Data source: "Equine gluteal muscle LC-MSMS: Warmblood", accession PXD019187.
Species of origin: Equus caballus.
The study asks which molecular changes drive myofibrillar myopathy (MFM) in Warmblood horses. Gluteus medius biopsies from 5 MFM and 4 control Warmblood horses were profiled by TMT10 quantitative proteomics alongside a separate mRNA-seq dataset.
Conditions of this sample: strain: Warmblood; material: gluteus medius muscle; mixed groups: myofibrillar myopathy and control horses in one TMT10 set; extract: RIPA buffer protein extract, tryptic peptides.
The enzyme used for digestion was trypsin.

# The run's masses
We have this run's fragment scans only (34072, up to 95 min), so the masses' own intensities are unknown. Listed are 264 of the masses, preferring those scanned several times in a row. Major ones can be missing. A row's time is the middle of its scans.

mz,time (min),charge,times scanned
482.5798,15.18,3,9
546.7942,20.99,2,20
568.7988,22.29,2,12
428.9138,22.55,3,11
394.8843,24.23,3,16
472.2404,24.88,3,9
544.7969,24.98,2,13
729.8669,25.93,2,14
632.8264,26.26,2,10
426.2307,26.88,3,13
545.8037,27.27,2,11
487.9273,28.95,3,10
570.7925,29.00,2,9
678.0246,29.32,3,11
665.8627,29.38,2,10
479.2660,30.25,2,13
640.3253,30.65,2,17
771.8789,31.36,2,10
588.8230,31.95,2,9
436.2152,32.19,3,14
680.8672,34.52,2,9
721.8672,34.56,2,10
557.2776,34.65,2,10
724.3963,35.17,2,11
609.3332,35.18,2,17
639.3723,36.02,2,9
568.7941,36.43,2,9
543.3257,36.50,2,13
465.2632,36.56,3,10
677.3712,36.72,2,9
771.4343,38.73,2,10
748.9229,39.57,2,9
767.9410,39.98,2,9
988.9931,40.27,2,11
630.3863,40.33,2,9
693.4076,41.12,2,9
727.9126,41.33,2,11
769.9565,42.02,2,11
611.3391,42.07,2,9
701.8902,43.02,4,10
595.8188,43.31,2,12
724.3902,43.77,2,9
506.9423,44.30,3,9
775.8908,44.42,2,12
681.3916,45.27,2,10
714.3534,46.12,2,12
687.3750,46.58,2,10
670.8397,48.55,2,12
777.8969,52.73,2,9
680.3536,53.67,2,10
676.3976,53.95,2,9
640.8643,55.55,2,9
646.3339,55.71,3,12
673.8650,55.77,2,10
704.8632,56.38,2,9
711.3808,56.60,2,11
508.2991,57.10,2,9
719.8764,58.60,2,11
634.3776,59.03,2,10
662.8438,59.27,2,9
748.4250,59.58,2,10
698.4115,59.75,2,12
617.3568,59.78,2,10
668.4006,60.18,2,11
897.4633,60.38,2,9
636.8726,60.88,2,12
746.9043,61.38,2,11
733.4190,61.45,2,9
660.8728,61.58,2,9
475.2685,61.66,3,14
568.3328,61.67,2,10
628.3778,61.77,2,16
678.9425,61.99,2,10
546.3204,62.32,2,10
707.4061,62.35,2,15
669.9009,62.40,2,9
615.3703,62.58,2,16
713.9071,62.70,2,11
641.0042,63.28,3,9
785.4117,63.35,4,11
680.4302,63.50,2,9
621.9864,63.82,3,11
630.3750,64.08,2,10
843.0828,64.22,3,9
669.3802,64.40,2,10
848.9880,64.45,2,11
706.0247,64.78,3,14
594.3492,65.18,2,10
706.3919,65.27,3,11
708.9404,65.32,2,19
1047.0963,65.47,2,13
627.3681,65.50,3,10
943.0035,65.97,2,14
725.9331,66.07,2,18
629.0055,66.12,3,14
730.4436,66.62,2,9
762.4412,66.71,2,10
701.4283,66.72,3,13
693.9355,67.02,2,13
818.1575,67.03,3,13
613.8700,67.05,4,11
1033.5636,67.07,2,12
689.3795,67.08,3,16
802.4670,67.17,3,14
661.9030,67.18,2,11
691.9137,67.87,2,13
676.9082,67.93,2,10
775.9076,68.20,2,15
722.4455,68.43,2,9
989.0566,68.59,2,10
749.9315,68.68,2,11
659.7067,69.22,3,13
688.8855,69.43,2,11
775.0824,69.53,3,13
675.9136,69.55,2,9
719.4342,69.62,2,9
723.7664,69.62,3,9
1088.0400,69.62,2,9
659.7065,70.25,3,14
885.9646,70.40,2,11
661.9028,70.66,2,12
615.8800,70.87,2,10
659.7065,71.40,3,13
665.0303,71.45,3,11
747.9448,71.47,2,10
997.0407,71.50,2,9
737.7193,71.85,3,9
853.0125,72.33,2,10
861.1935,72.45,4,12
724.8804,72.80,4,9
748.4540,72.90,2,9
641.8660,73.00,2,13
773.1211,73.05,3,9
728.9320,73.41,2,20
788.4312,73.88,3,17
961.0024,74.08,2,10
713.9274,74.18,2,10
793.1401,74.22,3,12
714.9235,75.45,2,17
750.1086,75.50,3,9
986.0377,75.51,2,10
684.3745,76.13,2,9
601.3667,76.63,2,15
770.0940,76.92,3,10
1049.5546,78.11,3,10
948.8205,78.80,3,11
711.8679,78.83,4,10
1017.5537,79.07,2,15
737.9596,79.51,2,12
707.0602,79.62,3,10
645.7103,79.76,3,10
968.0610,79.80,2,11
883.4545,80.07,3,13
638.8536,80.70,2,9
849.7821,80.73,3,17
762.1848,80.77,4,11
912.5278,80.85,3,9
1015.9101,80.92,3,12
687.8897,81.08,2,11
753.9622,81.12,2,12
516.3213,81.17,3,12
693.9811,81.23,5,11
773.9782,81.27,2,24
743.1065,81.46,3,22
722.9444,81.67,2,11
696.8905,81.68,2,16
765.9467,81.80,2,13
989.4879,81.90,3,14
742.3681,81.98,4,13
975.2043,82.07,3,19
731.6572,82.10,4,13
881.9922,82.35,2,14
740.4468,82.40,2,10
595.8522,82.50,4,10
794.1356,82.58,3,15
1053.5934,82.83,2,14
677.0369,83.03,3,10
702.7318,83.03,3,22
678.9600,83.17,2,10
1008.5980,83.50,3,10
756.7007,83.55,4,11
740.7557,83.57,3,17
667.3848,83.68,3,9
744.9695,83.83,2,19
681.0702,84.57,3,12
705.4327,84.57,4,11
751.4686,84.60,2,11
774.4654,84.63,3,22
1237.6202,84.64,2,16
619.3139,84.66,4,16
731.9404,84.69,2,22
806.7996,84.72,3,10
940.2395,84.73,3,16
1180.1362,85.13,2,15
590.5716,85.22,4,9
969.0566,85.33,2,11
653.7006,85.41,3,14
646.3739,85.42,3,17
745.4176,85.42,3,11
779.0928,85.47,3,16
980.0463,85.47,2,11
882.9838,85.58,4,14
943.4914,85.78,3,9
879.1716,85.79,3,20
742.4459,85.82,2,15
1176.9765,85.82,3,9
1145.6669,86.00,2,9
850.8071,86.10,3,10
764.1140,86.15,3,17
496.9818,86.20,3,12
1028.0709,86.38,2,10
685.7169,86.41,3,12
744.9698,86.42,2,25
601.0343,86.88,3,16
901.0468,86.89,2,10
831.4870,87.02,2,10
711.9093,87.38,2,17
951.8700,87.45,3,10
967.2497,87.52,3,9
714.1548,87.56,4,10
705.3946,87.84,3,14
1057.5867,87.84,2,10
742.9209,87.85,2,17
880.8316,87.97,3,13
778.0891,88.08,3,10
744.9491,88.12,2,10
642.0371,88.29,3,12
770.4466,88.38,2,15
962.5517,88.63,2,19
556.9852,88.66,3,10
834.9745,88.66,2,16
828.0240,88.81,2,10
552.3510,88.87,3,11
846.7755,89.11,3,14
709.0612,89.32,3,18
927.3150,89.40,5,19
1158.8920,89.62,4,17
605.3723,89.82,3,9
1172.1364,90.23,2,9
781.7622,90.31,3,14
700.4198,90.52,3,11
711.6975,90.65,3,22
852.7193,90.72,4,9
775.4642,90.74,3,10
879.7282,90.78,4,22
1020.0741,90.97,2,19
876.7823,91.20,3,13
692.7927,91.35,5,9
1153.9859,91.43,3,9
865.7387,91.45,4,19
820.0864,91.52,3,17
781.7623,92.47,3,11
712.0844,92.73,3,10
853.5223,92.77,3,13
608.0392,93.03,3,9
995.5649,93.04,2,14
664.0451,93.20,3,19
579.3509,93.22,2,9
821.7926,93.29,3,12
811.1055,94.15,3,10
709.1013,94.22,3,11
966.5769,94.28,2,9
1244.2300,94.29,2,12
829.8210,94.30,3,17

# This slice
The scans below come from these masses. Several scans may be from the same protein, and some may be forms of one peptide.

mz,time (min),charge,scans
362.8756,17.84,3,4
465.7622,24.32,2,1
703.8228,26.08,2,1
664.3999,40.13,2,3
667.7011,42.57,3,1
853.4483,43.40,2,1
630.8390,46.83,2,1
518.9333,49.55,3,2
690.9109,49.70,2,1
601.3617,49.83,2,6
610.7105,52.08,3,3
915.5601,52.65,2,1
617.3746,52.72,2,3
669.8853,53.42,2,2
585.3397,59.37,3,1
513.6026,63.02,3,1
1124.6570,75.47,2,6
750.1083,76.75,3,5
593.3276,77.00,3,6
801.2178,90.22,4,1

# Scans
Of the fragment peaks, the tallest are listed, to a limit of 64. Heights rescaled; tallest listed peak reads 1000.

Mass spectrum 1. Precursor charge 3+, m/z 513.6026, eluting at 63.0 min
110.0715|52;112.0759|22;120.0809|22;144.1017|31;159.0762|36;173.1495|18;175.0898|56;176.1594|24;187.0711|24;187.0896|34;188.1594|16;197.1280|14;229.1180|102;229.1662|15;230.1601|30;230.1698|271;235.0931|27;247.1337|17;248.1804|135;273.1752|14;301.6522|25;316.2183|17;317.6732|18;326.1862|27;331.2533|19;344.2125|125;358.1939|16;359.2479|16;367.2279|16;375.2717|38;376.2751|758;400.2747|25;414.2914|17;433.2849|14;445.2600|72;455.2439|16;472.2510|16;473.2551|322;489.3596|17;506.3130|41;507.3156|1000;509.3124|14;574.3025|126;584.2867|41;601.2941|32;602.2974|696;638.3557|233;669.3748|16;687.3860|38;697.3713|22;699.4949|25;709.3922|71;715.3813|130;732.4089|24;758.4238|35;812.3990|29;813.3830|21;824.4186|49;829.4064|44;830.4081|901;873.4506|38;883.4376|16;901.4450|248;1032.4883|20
Labelled peaks: 376.2751 [y1 +K[TMT6plex]], 507.3156 [y2 +M], 638.3557 [y3 +M], 709.3922 [y4 +A], 824.4186 [y5 +D], 344.2125 [b1 +[TMT6plex]-N], 473.2551 [b2 +E], 602.2974 [b3 +E], 715.3813 [b4 +L], 830.4081 [b5 +D], 901.4450 [b6 +A], 1032.4883 [b7 +M], 359.2479 [y1-17], 455.2439 [b2-18], 584.2867 [b3-18], 697.3713 [b4-18], 812.3990 [b5-18], 813.3830 [b5-17], 883.4376 [b6-18], 316.2183 [a1], 445.2600 [a2], 574.3025 [a3], 687.3860 [a4], 873.4506 [a6], 159.0762 [DA-28 internal], 187.0711 [DA internal], 229.1180 [LD internal], 230.1698 [cleaved tag]
Top hit: [TMT6plex]-NEELDAMMK[TMT6plex]
Match confidence: almost certain, 99%
Source protein: Myosin light chain 11 (MYL11, A0A9L0RRT1)

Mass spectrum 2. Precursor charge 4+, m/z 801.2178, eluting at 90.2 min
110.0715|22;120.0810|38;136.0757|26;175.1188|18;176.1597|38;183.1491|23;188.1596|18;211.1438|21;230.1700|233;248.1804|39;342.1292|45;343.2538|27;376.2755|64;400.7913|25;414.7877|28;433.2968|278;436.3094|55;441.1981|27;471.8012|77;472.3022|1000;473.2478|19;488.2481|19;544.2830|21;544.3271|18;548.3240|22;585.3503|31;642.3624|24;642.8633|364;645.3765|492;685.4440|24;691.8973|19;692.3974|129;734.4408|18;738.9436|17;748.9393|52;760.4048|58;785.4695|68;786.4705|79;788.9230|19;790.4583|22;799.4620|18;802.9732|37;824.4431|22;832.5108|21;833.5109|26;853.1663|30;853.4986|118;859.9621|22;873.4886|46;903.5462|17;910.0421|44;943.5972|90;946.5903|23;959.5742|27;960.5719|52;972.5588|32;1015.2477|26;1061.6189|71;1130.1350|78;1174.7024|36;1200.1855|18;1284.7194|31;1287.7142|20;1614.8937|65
Labelled peaks: 376.2755 [y1 +K[TMT6plex]], 433.2968 [y2 +G], 548.3240 [y3 +D], 645.3765 [y4 +P], 760.4048 [y5 +D], 873.4886 [y6 +L], 972.5588 [y7 +V], 738.9436 [y9^2+ +FK[TMT6plex]], 802.9732 [y11^2+ +GA], 853.4986 [y12^2+ +T], 910.0421 [y13^2+ +I], 959.5742 [y14^2+ +V], 1130.1350 [y17^2+ +PED], 343.2538 [b1 +[TMT6plex]-L], 414.7877 [b4^2+ +K[TMT6plex]GA], 943.5972 [b5 +D], 472.3022 [b5^2+], 585.3503 [b7^2+ +PE], 1284.7194 [b8 +D], 642.8633 [b8^2+], 692.3974 [b9^2+ +V], 748.9393 [b10^2+ +I], 799.4620 [b11^2+ +T], 853.1663 [b18^3+], 790.4583 [b11-18^2+], 342.1292 [DPE internal], 441.1981 [PEDV internal], 685.4440 [K[TMT6plex]VLD internal], 120.0810 [imm. F], 230.1700 [cleaved tag]
Top hit: [TMT6plex]-LK[TMT6plex]GADPEDVITGAFK[TMT6plex]VLDPDGK[TMT6plex]
Match confidence: almost certain, 99%
Source protein: Myosin light chain 11 (MYL11, A0A9L0RRT1)

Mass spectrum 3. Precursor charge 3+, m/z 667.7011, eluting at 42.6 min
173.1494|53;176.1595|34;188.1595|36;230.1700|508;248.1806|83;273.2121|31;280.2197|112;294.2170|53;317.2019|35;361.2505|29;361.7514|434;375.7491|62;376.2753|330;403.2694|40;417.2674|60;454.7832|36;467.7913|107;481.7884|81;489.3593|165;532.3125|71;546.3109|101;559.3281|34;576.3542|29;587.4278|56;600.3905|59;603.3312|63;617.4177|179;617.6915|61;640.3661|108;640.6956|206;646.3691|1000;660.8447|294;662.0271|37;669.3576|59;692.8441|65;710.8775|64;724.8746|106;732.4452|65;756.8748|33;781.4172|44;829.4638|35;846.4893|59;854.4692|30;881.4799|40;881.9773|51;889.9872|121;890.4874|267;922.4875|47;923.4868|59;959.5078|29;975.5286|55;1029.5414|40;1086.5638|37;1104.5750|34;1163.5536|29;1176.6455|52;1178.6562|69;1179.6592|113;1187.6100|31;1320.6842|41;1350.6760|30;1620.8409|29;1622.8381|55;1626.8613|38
Labelled peaks: 376.2753 [y1 +K[TMT6plex]], 489.3593 [y2 +L], 617.4177 [y3 +Q], 732.4452 [y4 +D], 846.4893 [y5 +N], 975.5286 [y6 +E], 1104.5750 [y7 +E], 587.4278 [b1 +[TMT6plex]-K[TMT6plex]], 294.2170 [b1^2+], 375.7491 [b2^2+ +Y], 692.8441 [b7^2+], 756.8748 [b8^2+ +Q], 600.3905 [y3-17], 829.4638 [y5-17], 1086.5638 [y7-18], 1187.6100 [y8-64], 1350.6760 [y9-64], 1320.6842 [b7-64], 646.3691 [p-64^3+], 662.0271 [p-17^3+], 230.1700 [cleaved tag]
Top hit: [TMT6plex]-K[TMT6plex]YM[Oxidation]EENDQLK[TMT6plex]
Match confidence: almost certain, 99%
Source protein: B-cell receptor-associated protein (BCAP31, A0A3Q2HD05)

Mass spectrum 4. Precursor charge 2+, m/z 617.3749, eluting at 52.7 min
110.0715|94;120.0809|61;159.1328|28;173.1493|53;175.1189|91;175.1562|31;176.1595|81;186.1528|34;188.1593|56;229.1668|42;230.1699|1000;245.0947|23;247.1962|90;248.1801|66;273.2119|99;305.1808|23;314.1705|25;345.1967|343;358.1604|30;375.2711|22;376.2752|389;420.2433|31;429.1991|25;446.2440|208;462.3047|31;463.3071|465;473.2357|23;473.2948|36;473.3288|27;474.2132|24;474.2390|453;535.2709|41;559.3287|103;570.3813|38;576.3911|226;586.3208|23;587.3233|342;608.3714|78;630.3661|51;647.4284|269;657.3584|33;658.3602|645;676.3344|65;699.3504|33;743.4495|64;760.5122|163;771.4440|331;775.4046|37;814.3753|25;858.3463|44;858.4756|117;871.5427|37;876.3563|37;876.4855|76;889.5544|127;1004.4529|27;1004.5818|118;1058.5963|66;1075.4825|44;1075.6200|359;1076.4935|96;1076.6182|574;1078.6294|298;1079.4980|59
Labelled peaks: 376.2752 [y1 +K[TMT6plex]], 463.3071 [y2 +S], 576.3911 [y3 +I], 647.4284 [y4 +A], 760.5122 [y5 +L], 889.5544 [y6 +E], 345.1967 [b1 +[TMT6plex]-D], 474.2390 [b2 +E], 587.3233 [b3 +L], 658.3602 [b4 +A], 771.4440 [b5 +I], 858.4756 [b6 +S], 871.5427 [y6-18], 446.2440 [a2], 559.3287 [a3], 630.3661 [a4], 743.4495 [a5], 608.3714 [p-18^2+], 314.1705 [ELA internal], 230.1699 [cleaved tag]
Top hit: [TMT6plex]-DELAISK[TMT6plex]
Match confidence: almost certain, 99%
Source protein: B-cell receptor-associated protein (BCAP31, A0A3Q2HD05)

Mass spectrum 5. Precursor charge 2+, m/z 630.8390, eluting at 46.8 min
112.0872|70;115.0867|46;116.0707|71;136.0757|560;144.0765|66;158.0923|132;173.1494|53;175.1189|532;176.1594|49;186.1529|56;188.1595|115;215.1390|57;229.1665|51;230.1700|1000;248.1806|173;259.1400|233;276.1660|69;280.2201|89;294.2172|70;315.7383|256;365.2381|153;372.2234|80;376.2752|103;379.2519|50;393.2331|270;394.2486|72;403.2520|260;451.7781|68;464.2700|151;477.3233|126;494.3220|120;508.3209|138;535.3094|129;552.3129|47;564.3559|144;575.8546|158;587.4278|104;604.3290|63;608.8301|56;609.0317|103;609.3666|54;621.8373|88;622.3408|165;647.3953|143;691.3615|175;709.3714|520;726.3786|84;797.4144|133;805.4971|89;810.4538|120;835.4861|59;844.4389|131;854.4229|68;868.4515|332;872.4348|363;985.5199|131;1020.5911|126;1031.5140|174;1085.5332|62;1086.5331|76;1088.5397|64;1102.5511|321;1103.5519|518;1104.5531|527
Labelled peaks: 175.1189 [y1 +R], 276.1660 [y2 +T], 552.3129 [y4 +YL], 726.3786 [y6 +SS], 797.4144 [y7 +A], 868.4515 [y8 +A], 393.2331 [b1 +[TMT6plex]-Y], 464.2700 [b2 +A], 535.3094 [b3 +A], 622.3408 [b4 +S], 709.3714 [b5 +S], 872.4348 [b6 +Y], 985.5199 [b7 +L], 158.0923 [y1-17], 259.1400 [y2-17], 372.2234 [y3-17], 604.3290 [b4-18], 691.3615 [b5-18], 854.4229 [b6-18], 365.2381 [a1], 844.4389 [a6], 621.8373 [p-18^2+], 215.1390 [LT internal], 112.0872 [imm. R-17], 136.0757 [imm. Y], 230.1700 [cleaved tag]
Top hit: [TMT6plex]-YAASSYLTR
Match confidence: almost certain, 99%
Source protein: Immmunoglobulin lambda light chain variable region (IGL, A0A0A1E6K4)

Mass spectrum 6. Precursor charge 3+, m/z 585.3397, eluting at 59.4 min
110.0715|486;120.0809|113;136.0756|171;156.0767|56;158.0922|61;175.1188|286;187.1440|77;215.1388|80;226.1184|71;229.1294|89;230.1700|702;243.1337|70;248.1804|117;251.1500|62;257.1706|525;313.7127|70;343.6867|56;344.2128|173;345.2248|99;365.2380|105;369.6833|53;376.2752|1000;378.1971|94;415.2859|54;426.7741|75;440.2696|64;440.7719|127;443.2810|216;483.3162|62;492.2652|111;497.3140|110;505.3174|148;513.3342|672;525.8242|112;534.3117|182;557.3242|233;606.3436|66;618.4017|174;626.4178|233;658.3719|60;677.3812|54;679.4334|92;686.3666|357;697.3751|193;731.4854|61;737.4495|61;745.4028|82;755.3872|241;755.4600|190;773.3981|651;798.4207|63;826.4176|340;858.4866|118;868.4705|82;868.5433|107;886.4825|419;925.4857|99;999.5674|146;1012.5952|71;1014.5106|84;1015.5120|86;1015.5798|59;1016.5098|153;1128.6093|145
Labelled peaks: 376.2752 [y1 +K[TMT6plex]], 513.3342 [y2 +H], 257.1706 [y2^2+], 626.4178 [y3 +L], 313.7127 [y3^2+], 755.4600 [y4 +E], 868.5433 [y5 +L], 344.2128 [b1 +[TMT6plex]-N], 443.2810 [b2 +V], 557.3242 [b3 +N], 686.3666 [b4 +E], 773.3981 [b5 +S], 886.4825 [b6 +L], 999.5674 [b7 +L], 1128.6093 [b8 +E], 737.4495 [y4-18], 525.8242 [y7-18^2+], 755.3872 [b5-18], 868.4705 [b6-18], 415.2859 [a2], 658.3719 [a4], 745.4028 [a5], 858.4866 [a6], 215.1388 [LE-28 internal], 243.1337 [LE internal], 251.1500 [LH internal], 110.0715 [imm. H], 230.1700 [cleaved tag]
Top hit: [TMT6plex]-NVNESLLELHK[TMT6plex]
Match confidence: almost certain, 99%
Source protein: Ferritin heavy chain (FTH1, Q8MIP0)

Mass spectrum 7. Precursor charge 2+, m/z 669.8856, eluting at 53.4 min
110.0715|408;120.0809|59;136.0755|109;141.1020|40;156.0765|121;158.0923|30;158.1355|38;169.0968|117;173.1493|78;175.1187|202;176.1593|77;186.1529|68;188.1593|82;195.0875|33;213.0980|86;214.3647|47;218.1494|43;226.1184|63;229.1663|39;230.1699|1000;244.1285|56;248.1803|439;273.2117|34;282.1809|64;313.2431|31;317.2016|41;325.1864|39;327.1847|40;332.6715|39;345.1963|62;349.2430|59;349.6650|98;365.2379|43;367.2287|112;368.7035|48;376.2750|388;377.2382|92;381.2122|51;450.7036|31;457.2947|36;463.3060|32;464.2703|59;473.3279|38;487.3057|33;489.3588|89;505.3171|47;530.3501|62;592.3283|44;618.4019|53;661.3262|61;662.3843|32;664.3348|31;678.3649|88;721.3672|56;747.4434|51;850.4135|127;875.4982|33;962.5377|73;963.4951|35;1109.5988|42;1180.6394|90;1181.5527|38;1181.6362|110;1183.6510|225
Labelled peaks: 376.2750 [y1 +K[TMT6plex]], 489.3588 [y2 +I], 618.4019 [y3 +E], 747.4434 [y4 +E], 875.4982 [y5 +Q], 962.5377 [y6 +S], 377.2382 [b1 +[TMT6plex]-F], 464.2703 [b2 +S], 592.3283 [b3 +Q], 721.3672 [b4 +E], 850.4135 [b5 +E], 963.4951 [b6 +I], 349.2430 [a1], 120.0809 [imm. F], 230.1699 [cleaved tag]
Top hit: [TMT6plex]-FSQEEIK[TMT6plex]
Match confidence: almost certain, 99%
Source protein: Myosin light chain 11 (MYL11, A0A9L0RRT1)

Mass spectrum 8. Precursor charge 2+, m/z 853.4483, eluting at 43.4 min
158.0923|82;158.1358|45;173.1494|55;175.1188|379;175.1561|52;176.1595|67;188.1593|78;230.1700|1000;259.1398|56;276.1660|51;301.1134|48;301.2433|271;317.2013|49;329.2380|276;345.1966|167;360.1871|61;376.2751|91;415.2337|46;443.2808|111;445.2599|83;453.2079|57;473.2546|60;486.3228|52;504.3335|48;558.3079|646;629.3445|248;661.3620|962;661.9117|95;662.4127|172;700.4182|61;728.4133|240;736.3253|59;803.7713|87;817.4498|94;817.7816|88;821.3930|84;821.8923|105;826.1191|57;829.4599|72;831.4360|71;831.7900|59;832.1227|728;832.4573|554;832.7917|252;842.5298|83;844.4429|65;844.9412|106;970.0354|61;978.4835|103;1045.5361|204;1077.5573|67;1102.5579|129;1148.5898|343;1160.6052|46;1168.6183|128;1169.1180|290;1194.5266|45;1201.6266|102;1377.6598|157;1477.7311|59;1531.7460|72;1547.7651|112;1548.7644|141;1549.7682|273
Labelled peaks: 175.1188 [y1 +R], 276.1660 [y2 +T], 661.3620 [y6], 978.4835 [y9 +TTD], 1077.5573 [y10 +V], 1148.5898 [y11 +A], 1377.6598 [y13 +ND], 329.2380 [b1 +[TMT6plex]-V], 443.2808 [b2 +N], 558.3079 [b3 +D], 629.3445 [b4 +A], 728.4133 [b5 +V], 829.4599 [b6 +T], 1045.5361 [b8 +TD], 1102.5579 [b9 +G], 1201.6266 [b10 +V], 158.0923 [y1-17], 259.1398 [y2-17], 360.1871 [y3-17], 301.2433 [a1], 700.4182 [a5], 844.4429 [p-18^2+], 844.9412 [p-17^2+], 301.1134 [NDA internal], 230.1700 [cleaved tag]
Top hit: [TMT6plex]-VNDAVTTDGVQTTR
Match confidence: almost certain, 99%
Source protein: Immmunoglobulin lambda light chain variable region (IGL, A0A0A1E6K4)

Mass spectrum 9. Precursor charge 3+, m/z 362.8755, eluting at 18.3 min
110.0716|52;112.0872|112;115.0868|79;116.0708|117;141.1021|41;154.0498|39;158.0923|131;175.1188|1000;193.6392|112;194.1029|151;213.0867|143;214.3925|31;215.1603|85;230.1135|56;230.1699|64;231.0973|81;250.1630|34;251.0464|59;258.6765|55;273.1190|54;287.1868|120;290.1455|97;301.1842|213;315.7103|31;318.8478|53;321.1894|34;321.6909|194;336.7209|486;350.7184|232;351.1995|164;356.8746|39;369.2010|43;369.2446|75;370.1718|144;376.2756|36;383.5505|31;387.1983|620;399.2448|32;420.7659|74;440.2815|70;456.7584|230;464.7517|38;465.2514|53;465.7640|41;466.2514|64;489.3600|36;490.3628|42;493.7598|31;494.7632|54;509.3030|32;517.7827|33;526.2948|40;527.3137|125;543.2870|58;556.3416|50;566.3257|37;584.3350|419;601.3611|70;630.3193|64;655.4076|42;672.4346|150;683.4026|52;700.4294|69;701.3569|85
Labelled peaks: 175.1188 [y1 +R], 290.1455 [y2 +D], 387.1983 [y3 +P], 194.1029 [y3^2+], 543.2870 [y5 +GV], 630.3193 [y6 +S], 701.3569 [y7 +A], 193.6392 [b1^2+ +[TMT6plex]-R], 601.3611 [b4 +ASG], 301.1842 [b4^2+], 700.4294 [b5 +V], 350.7184 [b5^2+], 399.2448 [b6^2+ +P], 456.7584 [b7^2+ +D], 158.0923 [y1-17], 273.1190 [y2-17], 370.1718 [y3-17], 440.2815 [b2-17], 527.3137 [b3-17], 584.3350 [b4-17], 683.4026 [b5-17], 672.4346 [a5], 356.8746 [p-18^3+], 213.0867 [PD internal], 112.0872 [imm. R-17], 230.1699 [cleaved tag]
Top hit: [TMT6plex]-RASGVPDR
Match confidence: almost certain, 99%
Source protein: Immmunoglobulin lambda light chain variable region (IGL, A0A0A1E6K4)

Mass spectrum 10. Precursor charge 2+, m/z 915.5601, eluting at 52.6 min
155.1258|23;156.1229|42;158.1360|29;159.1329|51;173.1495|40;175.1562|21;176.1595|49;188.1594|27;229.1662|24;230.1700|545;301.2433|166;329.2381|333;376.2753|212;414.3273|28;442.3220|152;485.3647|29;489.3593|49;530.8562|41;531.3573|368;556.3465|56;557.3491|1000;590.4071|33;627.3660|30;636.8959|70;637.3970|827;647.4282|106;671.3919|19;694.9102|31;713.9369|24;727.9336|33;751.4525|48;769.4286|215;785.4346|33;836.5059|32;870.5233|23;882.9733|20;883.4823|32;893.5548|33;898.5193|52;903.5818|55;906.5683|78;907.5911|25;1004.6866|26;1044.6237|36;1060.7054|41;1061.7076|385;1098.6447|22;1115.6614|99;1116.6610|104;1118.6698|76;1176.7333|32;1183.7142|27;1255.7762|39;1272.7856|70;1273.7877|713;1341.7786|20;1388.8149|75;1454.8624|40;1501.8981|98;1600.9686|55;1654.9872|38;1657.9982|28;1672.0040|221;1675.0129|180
Labelled peaks: 376.2753 [y1 +K[TMT6plex]], 489.3593 [y2 +I], 590.4071 [y3 +T], 647.4282 [y4 +G], 1004.6866 [y5 +K[TMT6plex]], 1061.7076 [y6 +G], 531.3573 [y6^2+], 1176.7333 [y7 +D], 1273.7877 [y8 +P], 637.3970 [y8^2+], 1388.8149 [y9 +D], 694.9102 [y9^2+], 1501.8981 [y10 +L], 751.4525 [y10^2+], 329.2381 [b1 +[TMT6plex]-V], 442.3220 [b2 +L], 557.3491 [b3 +D], 769.4286 [b5 +PD], 1183.7142 [b7 +GK[TMT6plex]], 1341.7786 [b9 +GT], 671.3919 [b9^2+], 1454.8624 [b10 +I], 727.9336 [b10^2+], 1255.7762 [y8-18], 301.2433 [a1], 414.3273 [a2], 906.5683 [p-18^2+], 627.3660 [PDGK[TMT6plex] internal], 785.4346 [PDGK[TMT6plex]GT internal], 230.1700 [cleaved tag]
Top hit: [TMT6plex]-VLDPDGK[TMT6plex]GTIK[TMT6plex]
Match confidence: almost certain, 99%
Source protein: Myosin light chain 11 (MYL11, A0A9L0RRT1)

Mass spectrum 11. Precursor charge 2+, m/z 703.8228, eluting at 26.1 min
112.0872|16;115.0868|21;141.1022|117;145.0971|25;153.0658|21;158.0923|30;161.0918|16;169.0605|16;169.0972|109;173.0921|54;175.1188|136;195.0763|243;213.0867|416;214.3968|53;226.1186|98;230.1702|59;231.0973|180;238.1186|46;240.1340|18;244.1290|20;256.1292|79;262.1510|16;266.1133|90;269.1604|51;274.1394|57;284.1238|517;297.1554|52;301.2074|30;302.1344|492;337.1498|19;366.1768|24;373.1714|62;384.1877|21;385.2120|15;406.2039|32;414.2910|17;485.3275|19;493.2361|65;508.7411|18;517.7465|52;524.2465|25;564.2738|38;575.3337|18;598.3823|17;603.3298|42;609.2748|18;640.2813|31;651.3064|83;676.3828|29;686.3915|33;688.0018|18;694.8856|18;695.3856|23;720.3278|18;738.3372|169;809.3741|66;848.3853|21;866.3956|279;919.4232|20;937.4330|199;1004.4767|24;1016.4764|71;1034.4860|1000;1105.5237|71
Labelled peaks: 175.1188 [y1 +R], 262.1510 [y2 +S], 406.2039 [y4 +GS], 493.2361 [y5 +S], 564.2738 [y6 +A], 651.3064 [y7 +S], 738.3372 [y8 +S], 809.3741 [y9 +A], 866.3956 [y10 +G], 937.4330 [y11 +A], 1034.4860 [y12 +P], 517.7465 [y12^2+], 1105.5237 [y13 +A], 231.0973 [b2 +[Acetyl]-ST], 302.1344 [b3 +A], 373.1714 [b4 +A], 158.0923 [y1-17], 720.3278 [y8-18], 848.3853 [y10-18], 919.4232 [y11-18], 1016.4764 [y12-18], 508.7411 [y12-18^2+], 213.0867 [b2-18], 284.1238 [b3-18], 274.1394 [a3], 141.1022 [AP-28 internal], 145.0971 [TA-28 internal], 169.0972 [AP internal], 173.0921 [TA internal], 226.1186 [PAG internal], 240.1340 [AAP internal], 244.1290 [TAA internal], 297.1554 [APAG internal], 384.1877 [PAGAS internal], 112.0872 [imm. R-17]
Top hit: [Acetyl]-STAAPAGASSASGSSR
Match confidence: almost certain, 99%
Source protein: Vesicle associated membrane protein 3 (VAMP3, A0A5F5PIH7)

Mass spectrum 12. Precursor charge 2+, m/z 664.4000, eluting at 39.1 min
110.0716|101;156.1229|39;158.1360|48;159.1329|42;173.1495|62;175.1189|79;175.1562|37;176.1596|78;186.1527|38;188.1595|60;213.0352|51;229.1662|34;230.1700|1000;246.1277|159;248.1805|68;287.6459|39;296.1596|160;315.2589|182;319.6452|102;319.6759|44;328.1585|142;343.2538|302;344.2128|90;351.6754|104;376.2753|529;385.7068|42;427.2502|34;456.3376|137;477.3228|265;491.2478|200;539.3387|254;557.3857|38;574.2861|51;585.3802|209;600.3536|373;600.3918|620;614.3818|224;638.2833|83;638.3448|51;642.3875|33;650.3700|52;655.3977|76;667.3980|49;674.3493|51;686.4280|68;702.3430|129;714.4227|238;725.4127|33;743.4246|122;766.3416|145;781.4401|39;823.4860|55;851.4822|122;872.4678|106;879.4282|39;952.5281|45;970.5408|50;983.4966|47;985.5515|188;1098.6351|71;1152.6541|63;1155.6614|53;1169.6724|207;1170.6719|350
Labelled peaks: 376.2753 [y1 +K[TMT6plex]], 477.3228 [y2 +T], 614.3818 [y3 +H], 743.4246 [y4 +E], 872.4678 [y5 +E], 985.5515 [y6 +L], 343.2538 [b1 +[TMT6plex]-L], 456.3376 [b2 +L], 585.3802 [b3 +E], 714.4227 [b4 +E], 851.4822 [b5 +H], 952.5281 [b6 +T], 725.4127 [y4-18], 315.2589 [a1], 557.3857 [a3], 686.4280 [a4], 823.4860 [a5], 655.3977 [p-18^2+], 110.0716 [imm. H], 230.1700 [cleaved tag]
Top hit: [TMT6plex]-LLEEHTK[TMT6plex]
Match confidence: almost certain, 99%
Source protein: B-cell receptor-associated protein (BCAP31, A0A3Q2HD05)
Probably co-isolated: [TMT6plex]-NM[Oxidation]M[Oxidation]QIQSDNQYK[TMT6plex] (3+, m/z 664.00): 491.2478 [b2], 539.3387 [y2], 638.2833 [b3], 667.3980 [y3], 766.3416 [b4], 781.4401 [y4], 879.4282 [b5], 983.4966 [y6]

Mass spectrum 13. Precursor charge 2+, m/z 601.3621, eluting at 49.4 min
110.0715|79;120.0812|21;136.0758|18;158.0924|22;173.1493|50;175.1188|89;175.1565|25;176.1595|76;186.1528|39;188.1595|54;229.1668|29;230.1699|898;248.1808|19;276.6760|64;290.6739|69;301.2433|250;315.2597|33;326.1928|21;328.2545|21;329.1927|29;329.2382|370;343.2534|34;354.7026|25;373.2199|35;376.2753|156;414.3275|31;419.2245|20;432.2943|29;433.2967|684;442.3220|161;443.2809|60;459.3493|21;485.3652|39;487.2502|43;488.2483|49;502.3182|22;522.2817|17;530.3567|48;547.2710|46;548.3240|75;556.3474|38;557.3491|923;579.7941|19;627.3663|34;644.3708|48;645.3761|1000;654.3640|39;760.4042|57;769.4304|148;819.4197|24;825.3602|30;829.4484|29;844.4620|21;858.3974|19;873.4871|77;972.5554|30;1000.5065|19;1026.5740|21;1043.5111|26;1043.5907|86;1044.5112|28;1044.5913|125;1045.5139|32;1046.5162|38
Compared with scan 10, this peptide measures about 628.40 Da lighter. The peaks in common include that scan's b1, b2, b3, b5 and y1. Shifted by that mass: scan 10's y7 to 548.3240 (y3 here), y8 to 645.3761 (y4 here), y9 to 760.4042 (y5 here), y10 to 873.4871 (y6 here).
Labelled peaks: 376.2753 [y1 +K[TMT6plex]], 433.2967 [y2 +G], 548.3240 [y3 +D], 645.3761 [y4 +P], 760.4042 [y5 +D], 873.4871 [y6 +L], 329.2382 [b1 +[TMT6plex]-V], 442.3220 [b2 +L], 557.3491 [b3 +D], 769.4304 [b5 +PD], 627.3663 [y4-18], 301.2433 [a1], 414.3275 [a2], 230.1699 [cleaved tag]
Top hit: [TMT6plex]-VLDPDGK[TMT6plex]
Match confidence: almost certain, 99%
Source protein: Myosin light chain 11 (MYL11, A0A9L0RRT1)

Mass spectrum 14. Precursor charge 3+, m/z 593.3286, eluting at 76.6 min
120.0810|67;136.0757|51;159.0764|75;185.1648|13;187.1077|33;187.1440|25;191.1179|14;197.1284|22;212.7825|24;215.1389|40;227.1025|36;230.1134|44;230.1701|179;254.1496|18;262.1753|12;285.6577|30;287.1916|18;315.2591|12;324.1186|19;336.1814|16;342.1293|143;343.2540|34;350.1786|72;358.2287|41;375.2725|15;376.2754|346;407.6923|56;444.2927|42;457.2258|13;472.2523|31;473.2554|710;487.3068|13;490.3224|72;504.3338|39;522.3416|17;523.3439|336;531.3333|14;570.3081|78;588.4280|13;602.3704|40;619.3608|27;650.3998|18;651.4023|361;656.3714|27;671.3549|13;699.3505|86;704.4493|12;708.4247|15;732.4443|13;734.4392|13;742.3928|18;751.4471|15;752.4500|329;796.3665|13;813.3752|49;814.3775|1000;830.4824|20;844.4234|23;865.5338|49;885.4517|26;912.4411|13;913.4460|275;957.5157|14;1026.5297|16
Labelled peaks: 376.2754 [y1 +K[TMT6plex]], 523.3439 [y2 +F], 262.1753 [y2^2+], 651.4023 [y4 +GA], 752.4500 [y5 +T], 865.5338 [y6 +I], 287.1916 [b1 +[TMT6plex]-G], 358.2287 [b2 +A], 473.2554 [b3 +D], 570.3081 [b4 +P], 699.3505 [b5 +E], 814.3775 [b6 +D], 913.4460 [b7 +V], 1026.5297 [b8 +I], 734.4392 [y5-18], 796.3665 [b6-18], 671.3549 [a5], 885.4517 [a7], 159.0764 [TG internal], 187.1440 [IT-28 internal], 197.1284 [IT-18 internal], 215.1389 [IT internal], 227.1025 [PE internal], 230.1134 [TGA internal], 324.1186 [DPE-18 internal], 342.1293 [DPE internal], 457.2258 [EDVI internal], 120.0810 [imm. F], 230.1701 [cleaved tag]
Top hit: [TMT6plex]-GADPEDVITGAFK[TMT6plex]
Match confidence: almost certain, 99%
Source protein: Myosin light chain 11 (MYL11, A0A9L0RRT1)

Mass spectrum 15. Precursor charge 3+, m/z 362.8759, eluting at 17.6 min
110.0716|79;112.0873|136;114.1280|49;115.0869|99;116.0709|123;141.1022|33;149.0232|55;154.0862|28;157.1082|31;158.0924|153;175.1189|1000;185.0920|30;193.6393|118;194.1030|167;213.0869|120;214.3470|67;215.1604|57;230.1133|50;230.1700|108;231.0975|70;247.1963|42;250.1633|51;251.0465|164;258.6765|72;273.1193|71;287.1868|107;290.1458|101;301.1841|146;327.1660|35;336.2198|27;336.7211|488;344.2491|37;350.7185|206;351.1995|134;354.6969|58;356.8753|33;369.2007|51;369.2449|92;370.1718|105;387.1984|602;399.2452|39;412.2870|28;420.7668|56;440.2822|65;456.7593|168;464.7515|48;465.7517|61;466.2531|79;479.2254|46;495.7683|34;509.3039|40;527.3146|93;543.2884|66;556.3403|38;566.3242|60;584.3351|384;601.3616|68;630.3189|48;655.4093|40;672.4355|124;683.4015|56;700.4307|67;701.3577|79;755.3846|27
The same precursor as scan 9. Recurring here: that scan's b7^2+, y1, y2, y3, y3^2+, y5, y6 and y7.
Labelled peaks: 175.1189 [y1 +R], 290.1458 [y2 +D], 387.1984 [y3 +P], 194.1030 [y3^2+], 543.2884 [y5 +GV], 630.3189 [y6 +S], 701.3577 [y7 +A], 193.6393 [b1^2+ +[TMT6plex]-R], 601.3616 [b4 +ASG], 301.1841 [b4^2+], 700.4307 [b5 +V], 350.7185 [b5^2+], 399.2452 [b6^2+ +P], 456.7593 [b7^2+ +D], 157.1082 [y1-18], 158.0924 [y1-17], 273.1193 [y2-17], 370.1718 [y3-17], 440.2822 [b2-17], 527.3146 [b3-17], 584.3351 [b4-17], 683.4015 [b5-17], 672.4355 [a5], 356.8753 [p-18^3+], 185.0920 [PD-28 internal], 213.0869 [PD internal], 112.0873 [imm. R-17], 230.1700 [cleaved tag]
Top hit: [TMT6plex]-RASGVPDR
Match confidence: almost certain, 99%
Source protein: Immmunoglobulin lambda light chain variable region (IGL, A0A0A1E6K4)

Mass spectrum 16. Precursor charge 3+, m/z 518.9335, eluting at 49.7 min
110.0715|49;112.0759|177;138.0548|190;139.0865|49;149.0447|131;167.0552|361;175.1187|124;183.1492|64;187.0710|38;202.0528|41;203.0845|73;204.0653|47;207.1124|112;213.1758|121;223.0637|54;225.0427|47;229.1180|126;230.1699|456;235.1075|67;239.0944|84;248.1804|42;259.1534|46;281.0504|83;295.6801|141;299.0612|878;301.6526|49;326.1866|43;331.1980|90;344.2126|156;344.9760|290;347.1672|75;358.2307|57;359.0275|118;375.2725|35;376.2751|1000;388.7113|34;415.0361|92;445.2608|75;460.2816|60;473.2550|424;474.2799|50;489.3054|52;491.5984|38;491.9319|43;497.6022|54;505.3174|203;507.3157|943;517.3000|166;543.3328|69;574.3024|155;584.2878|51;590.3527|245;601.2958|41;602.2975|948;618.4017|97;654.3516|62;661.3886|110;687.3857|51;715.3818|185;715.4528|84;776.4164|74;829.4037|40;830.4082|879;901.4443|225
Against scan 1, this peptide measures about 15.99 Da heavier. The peaks in common include scan 1's b1, b2, b3, b4, b5, b6, y1 and y2. Shifted by that mass: scan 1's y3 to 654.3516.
Labelled peaks: 376.2751 [y1 +K[TMT6plex]], 507.3157 [y2 +M], 654.3516 [y3 +M[Oxidation]], 344.2126 [b1 +[TMT6plex]-N], 473.2550 [b2 +E], 602.2975 [b3 +E], 715.3818 [b4 +L], 830.4082 [b5 +D], 901.4443 [b6 +A], 489.3054 [y2-18], 590.3527 [y3-64], 661.3886 [y4-64], 776.4164 [y5-64], 584.2878 [b3-18], 445.2608 [a2], 574.3024 [a3], 687.3857 [a4], 497.6022 [p-64^3+], 187.0710 [DA internal], 229.1180 [LD internal], 230.1699 [cleaved tag]
Top hit: [TMT6plex]-NEELDAM[Oxidation]MK[TMT6plex]
Match confidence: almost certain, 99%
Source protein: Myosin light chain 11 (MYL11, A0A9L0RRT1)

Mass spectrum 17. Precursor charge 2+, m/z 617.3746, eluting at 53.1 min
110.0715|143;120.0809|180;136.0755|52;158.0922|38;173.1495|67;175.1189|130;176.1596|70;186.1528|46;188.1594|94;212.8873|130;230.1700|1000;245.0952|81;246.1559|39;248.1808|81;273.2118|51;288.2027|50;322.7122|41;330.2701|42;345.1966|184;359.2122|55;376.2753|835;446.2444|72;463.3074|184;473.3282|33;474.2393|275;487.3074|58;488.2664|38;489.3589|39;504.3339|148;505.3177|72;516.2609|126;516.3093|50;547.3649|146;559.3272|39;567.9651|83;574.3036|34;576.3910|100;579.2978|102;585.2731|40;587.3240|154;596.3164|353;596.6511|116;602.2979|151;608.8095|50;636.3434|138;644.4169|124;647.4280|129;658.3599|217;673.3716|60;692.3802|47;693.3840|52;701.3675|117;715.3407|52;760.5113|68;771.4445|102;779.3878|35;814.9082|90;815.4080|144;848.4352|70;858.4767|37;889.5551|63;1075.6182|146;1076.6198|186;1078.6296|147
Same precursor as scan 4 and at about the same time. Recurring here: scan 4's b5, b6, y1, y2, y3, y4, y5 and y6.
Labelled peaks: 376.2753 [y1 +K[TMT6plex]], 463.3074 [y2 +S], 576.3910 [y3 +I], 647.4280 [y4 +A], 760.5113 [y5 +L], 889.5551 [y6 +E], 345.1966 [b1 +[TMT6plex]-D], 474.2393 [b2 +E], 587.3240 [b3 +L], 658.3599 [b4 +A], 771.4445 [b5 +I], 858.4767 [b6 +S], 446.2444 [a2], 559.3272 [a3], 230.1700 [cleaved tag]
Top hit: [TMT6plex]-DELAISK[TMT6plex]
Match confidence: almost certain, 99%
Source protein: B-cell receptor-associated protein (BCAP31, A0A3Q2HD05)

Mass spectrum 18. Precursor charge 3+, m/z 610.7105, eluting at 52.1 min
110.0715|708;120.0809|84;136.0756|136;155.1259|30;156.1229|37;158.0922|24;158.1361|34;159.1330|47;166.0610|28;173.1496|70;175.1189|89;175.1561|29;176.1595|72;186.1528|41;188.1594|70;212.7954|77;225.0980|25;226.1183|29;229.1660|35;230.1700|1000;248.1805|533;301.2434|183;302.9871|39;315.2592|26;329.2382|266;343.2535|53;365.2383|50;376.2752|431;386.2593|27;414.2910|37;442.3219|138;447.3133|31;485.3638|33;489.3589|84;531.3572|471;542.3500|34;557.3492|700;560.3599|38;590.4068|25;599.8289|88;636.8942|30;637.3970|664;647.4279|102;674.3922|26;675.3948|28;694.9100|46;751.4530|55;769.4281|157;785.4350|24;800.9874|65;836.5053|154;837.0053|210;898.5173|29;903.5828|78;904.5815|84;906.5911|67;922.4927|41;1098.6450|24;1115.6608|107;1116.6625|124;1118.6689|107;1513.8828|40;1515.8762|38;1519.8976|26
The same neutral mass as scan 10, at another charge. Shared peaks include that scan's y1, y2, y3, y4, y6^2+, y8^2+, y9^2+ and y10^2+.
Labelled peaks: 376.2752 [y1 +K[TMT6plex]], 489.3589 [y2 +I], 590.4068 [y3 +T], 647.4279 [y4 +G], 531.3572 [y6^2+ +GK[TMT6plex]], 637.3970 [y8^2+ +PD], 694.9100 [y9^2+ +D], 751.4530 [y10^2+ +L], 329.2382 [b1 +[TMT6plex]-V], 442.3219 [b2 +L], 557.3492 [b3 +D], 769.4281 [b5 +PD], 301.2434 [a1], 785.4350 [PDGK[TMT6plex]GT internal], 230.1700 [cleaved tag]
Top hit: [TMT6plex]-VLDPDGK[TMT6plex]GTIK[TMT6plex]
Match confidence: almost certain, 99%
Source protein: Myosin light chain 11 (MYL11, A0A9L0RRT1)

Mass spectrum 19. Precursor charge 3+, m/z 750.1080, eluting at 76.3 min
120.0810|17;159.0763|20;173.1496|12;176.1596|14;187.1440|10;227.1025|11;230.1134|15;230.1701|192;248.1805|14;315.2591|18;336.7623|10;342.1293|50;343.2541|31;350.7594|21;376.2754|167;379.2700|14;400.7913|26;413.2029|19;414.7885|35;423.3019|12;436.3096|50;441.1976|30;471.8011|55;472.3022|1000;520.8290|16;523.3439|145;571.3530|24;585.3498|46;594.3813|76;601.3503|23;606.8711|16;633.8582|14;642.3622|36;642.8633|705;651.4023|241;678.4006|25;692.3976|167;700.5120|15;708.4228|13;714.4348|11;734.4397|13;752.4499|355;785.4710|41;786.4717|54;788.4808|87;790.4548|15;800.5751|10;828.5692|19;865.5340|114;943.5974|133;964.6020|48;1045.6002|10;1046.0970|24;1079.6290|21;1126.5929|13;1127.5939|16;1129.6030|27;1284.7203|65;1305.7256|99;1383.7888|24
Against scan 14, the neutral mass is about 470.34 Da heavier. The peaks in common include that scan's y1, y2, y4, y5 and y6. Shifted by that mass: scan 14's b2 to 828.5692 (b4 here), b3 to 943.5974 (b5 here), b6 to 1284.7203 (b8 here), b7 to 1383.7888 (b9 here).
Labelled peaks: 376.2754 [y1 +K[TMT6plex]], 523.3439 [y2 +F], 594.3813 [y3 +A], 651.4023 [y4 +G], 752.4499 [y5 +T], 865.5340 [y6 +I], 964.6020 [y7 +V], 1079.6290 [y8 +D], 1305.7256 [y10 +PE], 343.2541 [b1 +[TMT6plex]-L], 700.5120 [b2 +K[TMT6plex]], 350.7594 [b2^2+], 379.2700 [b3^2+ +G], 828.5692 [b4 +A], 414.7885 [b4^2+], 943.5974 [b5 +D], 472.3022 [b5^2+], 520.8290 [b6^2+ +P], 585.3498 [b7^2+ +E], 1284.7203 [b8 +D], 642.8633 [b8^2+], 1383.7888 [b9 +V], 692.3976 [b9^2+], 734.4397 [y5-18], 633.8582 [b8-18^2+], 790.4548 [b11-18^2+], 315.2591 [a1], 800.5751 [a4], 159.0763 [TG internal], 227.1025 [PE internal], 230.1134 [TGA internal], 342.1293 [DPE internal], 441.1976 [PEDV internal], 601.3503 [K[TMT6plex]GAD internal], 120.0810 [imm. F], 230.1701 [cleaved tag]
Top hit: [TMT6plex]-LK[TMT6plex]GADPEDVITGAFK[TMT6plex]
Match confidence: almost certain, 99%
Source protein: Myosin light chain 11 (MYL11, A0A9L0RRT1)

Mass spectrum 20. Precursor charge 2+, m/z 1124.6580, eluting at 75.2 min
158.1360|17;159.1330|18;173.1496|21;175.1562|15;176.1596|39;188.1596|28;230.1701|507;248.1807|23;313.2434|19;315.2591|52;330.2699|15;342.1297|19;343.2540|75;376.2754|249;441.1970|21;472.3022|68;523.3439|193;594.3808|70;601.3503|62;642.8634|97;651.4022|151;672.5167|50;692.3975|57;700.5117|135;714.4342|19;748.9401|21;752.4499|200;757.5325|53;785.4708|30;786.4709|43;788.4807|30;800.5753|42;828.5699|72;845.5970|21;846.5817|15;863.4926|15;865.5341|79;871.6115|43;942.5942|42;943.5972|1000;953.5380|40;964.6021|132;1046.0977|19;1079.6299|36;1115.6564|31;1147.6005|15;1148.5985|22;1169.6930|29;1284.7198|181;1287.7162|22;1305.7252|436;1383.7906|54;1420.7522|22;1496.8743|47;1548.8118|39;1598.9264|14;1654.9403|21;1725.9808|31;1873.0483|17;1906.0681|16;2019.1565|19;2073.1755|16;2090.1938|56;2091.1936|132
Same neutral mass as scan 19, at another charge. The peaks in common include scan 19's y2, y3, y4, y5, y6, y7, y8 and y10.
Labelled peaks: 376.2754 [y1 +K[TMT6plex]], 523.3439 [y2 +F], 594.3808 [y3 +A], 651.4022 [y4 +G], 752.4499 [y5 +T], 865.5341 [y6 +I], 964.6021 [y7 +V], 1079.6299 [y8 +D], 1305.7252 [y10 +PE], 1420.7522 [y11 +D], 1548.8118 [y13 +GA], 1906.0681 [y14 +K[TMT6plex]], 953.5380 [y14^2+], 343.2540 [b1 +[TMT6plex]-L], 700.5117 [b2 +K[TMT6plex]], 757.5325 [b3 +G], 828.5699 [b4 +A], 943.5972 [b5 +D], 1169.6930 [b7 +PE], 1284.7198 [b8 +D], 642.8634 [b8^2+], 1383.7906 [b9 +V], 692.3975 [b9^2+], 1496.8743 [b10 +I], 748.9401 [b10^2+], 1654.9403 [b12 +TG], 1725.9808 [b13 +A], 863.4926 [b13^2+], 1873.0483 [b14 +F], 1287.7162 [y10-18], 315.2591 [a1], 672.5167 [a2], 800.5753 [a4], 1115.6564 [p-18^2+], 342.1297 [DPE internal], 441.1970 [PEDV internal], 601.3503 [K[TMT6plex]GAD internal], 230.1701 [cleaved tag]
Top hit: [TMT6plex]-LK[TMT6plex]GADPEDVITGAFK[TMT6plex]
Match confidence: almost certain, 99%
Source protein: Myosin light chain 11 (MYL11, A0A9L0RRT1)

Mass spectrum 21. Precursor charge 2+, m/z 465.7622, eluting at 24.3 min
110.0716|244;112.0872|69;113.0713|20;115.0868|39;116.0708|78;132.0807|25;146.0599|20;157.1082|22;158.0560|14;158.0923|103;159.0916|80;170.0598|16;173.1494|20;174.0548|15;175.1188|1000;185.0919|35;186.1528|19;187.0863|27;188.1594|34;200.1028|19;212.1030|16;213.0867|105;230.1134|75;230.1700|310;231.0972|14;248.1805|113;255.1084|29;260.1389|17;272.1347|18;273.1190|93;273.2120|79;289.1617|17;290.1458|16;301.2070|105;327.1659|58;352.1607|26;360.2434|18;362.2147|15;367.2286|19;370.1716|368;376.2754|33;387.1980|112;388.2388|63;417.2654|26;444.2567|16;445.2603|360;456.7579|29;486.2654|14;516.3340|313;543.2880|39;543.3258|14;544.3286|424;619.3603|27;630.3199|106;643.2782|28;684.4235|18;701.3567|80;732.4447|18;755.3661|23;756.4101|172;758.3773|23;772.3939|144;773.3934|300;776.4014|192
Against scan 9, the neutral mass is about 156.09 Da lighter. The peaks in common include that scan's y1, y2, y3, y5 and y6. Moved by the same mass: scan 9's b4 to 445.2603 (b3 here), b5 to 544.3286 (b4 here).
Labelled peaks: 175.1188 [y1 +R], 290.1458 [y2 +D], 387.1980 [y3 +P], 486.2654 [y4 +V], 543.2880 [y5 +G], 630.3199 [y6 +S], 301.2070 [b1 +[TMT6plex]-A], 388.2388 [b2 +S], 445.2603 [b3 +G], 544.3286 [b4 +V], 756.4101 [b6 +PD], 157.1082 [y1-18], 158.0923 [y1-17], 272.1347 [y2-18], 273.1190 [y2-17], 370.1716 [y3-17], 273.2120 [a1], 360.2434 [a2], 417.2654 [a3], 516.3340 [a4], 456.7579 [p-18^2+], 185.0919 [PD-28 internal], 213.0867 [PD internal], 112.0872 [imm. R-17], 230.1700 [cleaved tag]
Top hit: [TMT6plex]-ASGVPDR
Match confidence: almost certain, 99%
Source protein: Immmunoglobulin lambda light chain variable region (IGL, A0A0A1E6K4)

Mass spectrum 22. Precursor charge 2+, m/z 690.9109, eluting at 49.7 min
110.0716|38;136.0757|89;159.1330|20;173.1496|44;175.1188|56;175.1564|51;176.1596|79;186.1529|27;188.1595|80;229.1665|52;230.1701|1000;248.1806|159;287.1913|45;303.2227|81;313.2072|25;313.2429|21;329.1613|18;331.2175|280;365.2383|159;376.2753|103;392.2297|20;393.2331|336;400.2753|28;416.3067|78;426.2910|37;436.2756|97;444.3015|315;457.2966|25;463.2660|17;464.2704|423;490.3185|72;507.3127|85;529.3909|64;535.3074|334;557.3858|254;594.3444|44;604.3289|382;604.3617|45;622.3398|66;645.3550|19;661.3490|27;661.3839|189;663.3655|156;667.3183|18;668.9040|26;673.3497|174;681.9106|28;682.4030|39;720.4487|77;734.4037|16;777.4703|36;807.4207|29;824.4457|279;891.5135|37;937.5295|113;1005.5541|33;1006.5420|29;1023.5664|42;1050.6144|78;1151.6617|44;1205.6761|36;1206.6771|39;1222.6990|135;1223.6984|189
Labelled peaks: 376.2753 [y1 +K[TMT6plex]], 490.3185 [y2 +N], 604.3617 [y3 +N], 661.3839 [y4 +G], 824.4457 [y5 +Y], 937.5295 [y6 +I], 1050.6144 [y7 +L], 331.2175 [b1 +[TMT6plex]-T], 444.3015 [b2 +L], 557.3858 [b3 +I], 720.4487 [b4 +Y], 777.4703 [b5 +G], 891.5135 [b6 +N], 1005.5541 [b7 +N], 807.4207 [y5-17], 426.2910 [b2-18], 303.2227 [a1], 416.3067 [a2], 529.3909 [a3], 681.9106 [p-18^2+], 682.4030 [p-17^2+], 136.0757 [imm. Y], 230.1701 [cleaved tag]
Top hit: [TMT6plex]-TLIYGNNK[TMT6plex]
Match confidence: almost certain, 99%
Source protein: Immmunoglobulin lambda light chain variable region (IGL, A0A0A1E6K4)

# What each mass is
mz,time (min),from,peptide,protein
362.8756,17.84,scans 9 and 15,[TMT6plex]-RASGVPDR,IGL
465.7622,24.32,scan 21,[TMT6plex]-ASGVPDR,IGL
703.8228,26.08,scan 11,[Acetyl]-STAAPAGASSASGSSR,VAMP3
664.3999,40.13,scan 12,[TMT6plex]-LLEEHTK[TMT6plex],BCAP31
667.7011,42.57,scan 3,[TMT6plex]-K[TMT6plex]YM[Oxidation]EENDQLK[TMT6plex],BCAP31
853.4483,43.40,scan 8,[TMT6plex]-VNDAVTTDGVQTTR,IGL
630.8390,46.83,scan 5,[TMT6plex]-YAASSYLTR,IGL
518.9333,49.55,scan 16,[TMT6plex]-NEELDAM[Oxidation]MK[TMT6plex],MYL11
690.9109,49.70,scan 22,[TMT6plex]-TLIYGNNK[TMT6plex],IGL
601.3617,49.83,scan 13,[TMT6plex]-VLDPDGK[TMT6plex],MYL11
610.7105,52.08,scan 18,[TMT6plex]-VLDPDGK[TMT6plex]GTIK[TMT6plex],MYL11
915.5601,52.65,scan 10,[TMT6plex]-VLDPDGK[TMT6plex]GTIK[TMT6plex],MYL11
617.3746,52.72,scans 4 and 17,[TMT6plex]-DELAISK[TMT6plex],BCAP31
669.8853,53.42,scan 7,[TMT6plex]-FSQEEIK[TMT6plex],MYL11
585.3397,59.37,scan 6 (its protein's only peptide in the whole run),[TMT6plex]-NVNESLLELHK[TMT6plex],FTH1 (rests on one peptide)
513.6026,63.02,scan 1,[TMT6plex]-NEELDAMMK[TMT6plex],MYL11
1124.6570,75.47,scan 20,[TMT6plex]-LK[TMT6plex]GADPEDVITGAFK[TMT6plex],MYL11
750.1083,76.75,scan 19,[TMT6plex]-LK[TMT6plex]GADPEDVITGAFK[TMT6plex],MYL11
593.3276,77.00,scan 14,[TMT6plex]-GADPEDVITGAFK[TMT6plex],MYL11
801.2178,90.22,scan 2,[TMT6plex]-LK[TMT6plex]GADPEDVITGAFK[TMT6plex]VLDPDGK[TMT6plex],MYL11

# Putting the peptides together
- Scans 1, 2, 7, 10, 13, 14, 16, 18, 19 and 20: 7 peptides of Myosin light chain 11 (MYL11, A0A9L0RRT1). These scans cover residues 94-102, 121-146 and 161-167 of its 199 residues.
- Scans 3, 4, 12 and 17: 3 peptides of B-cell receptor-associated protein (BCAP31, A0A3Q2HD05). These scans cover residues 169-178, 213-219 and 246-252 of its 266 residues.
- Scans 5, 8, 9, 15, 21 and 22: 5 peptides of Immmunoglobulin lambda light chain variable region (IGL, A0A0A1E6K4). These scans cover residues 67-82, 174-187 and 196-204 of its 225 residues.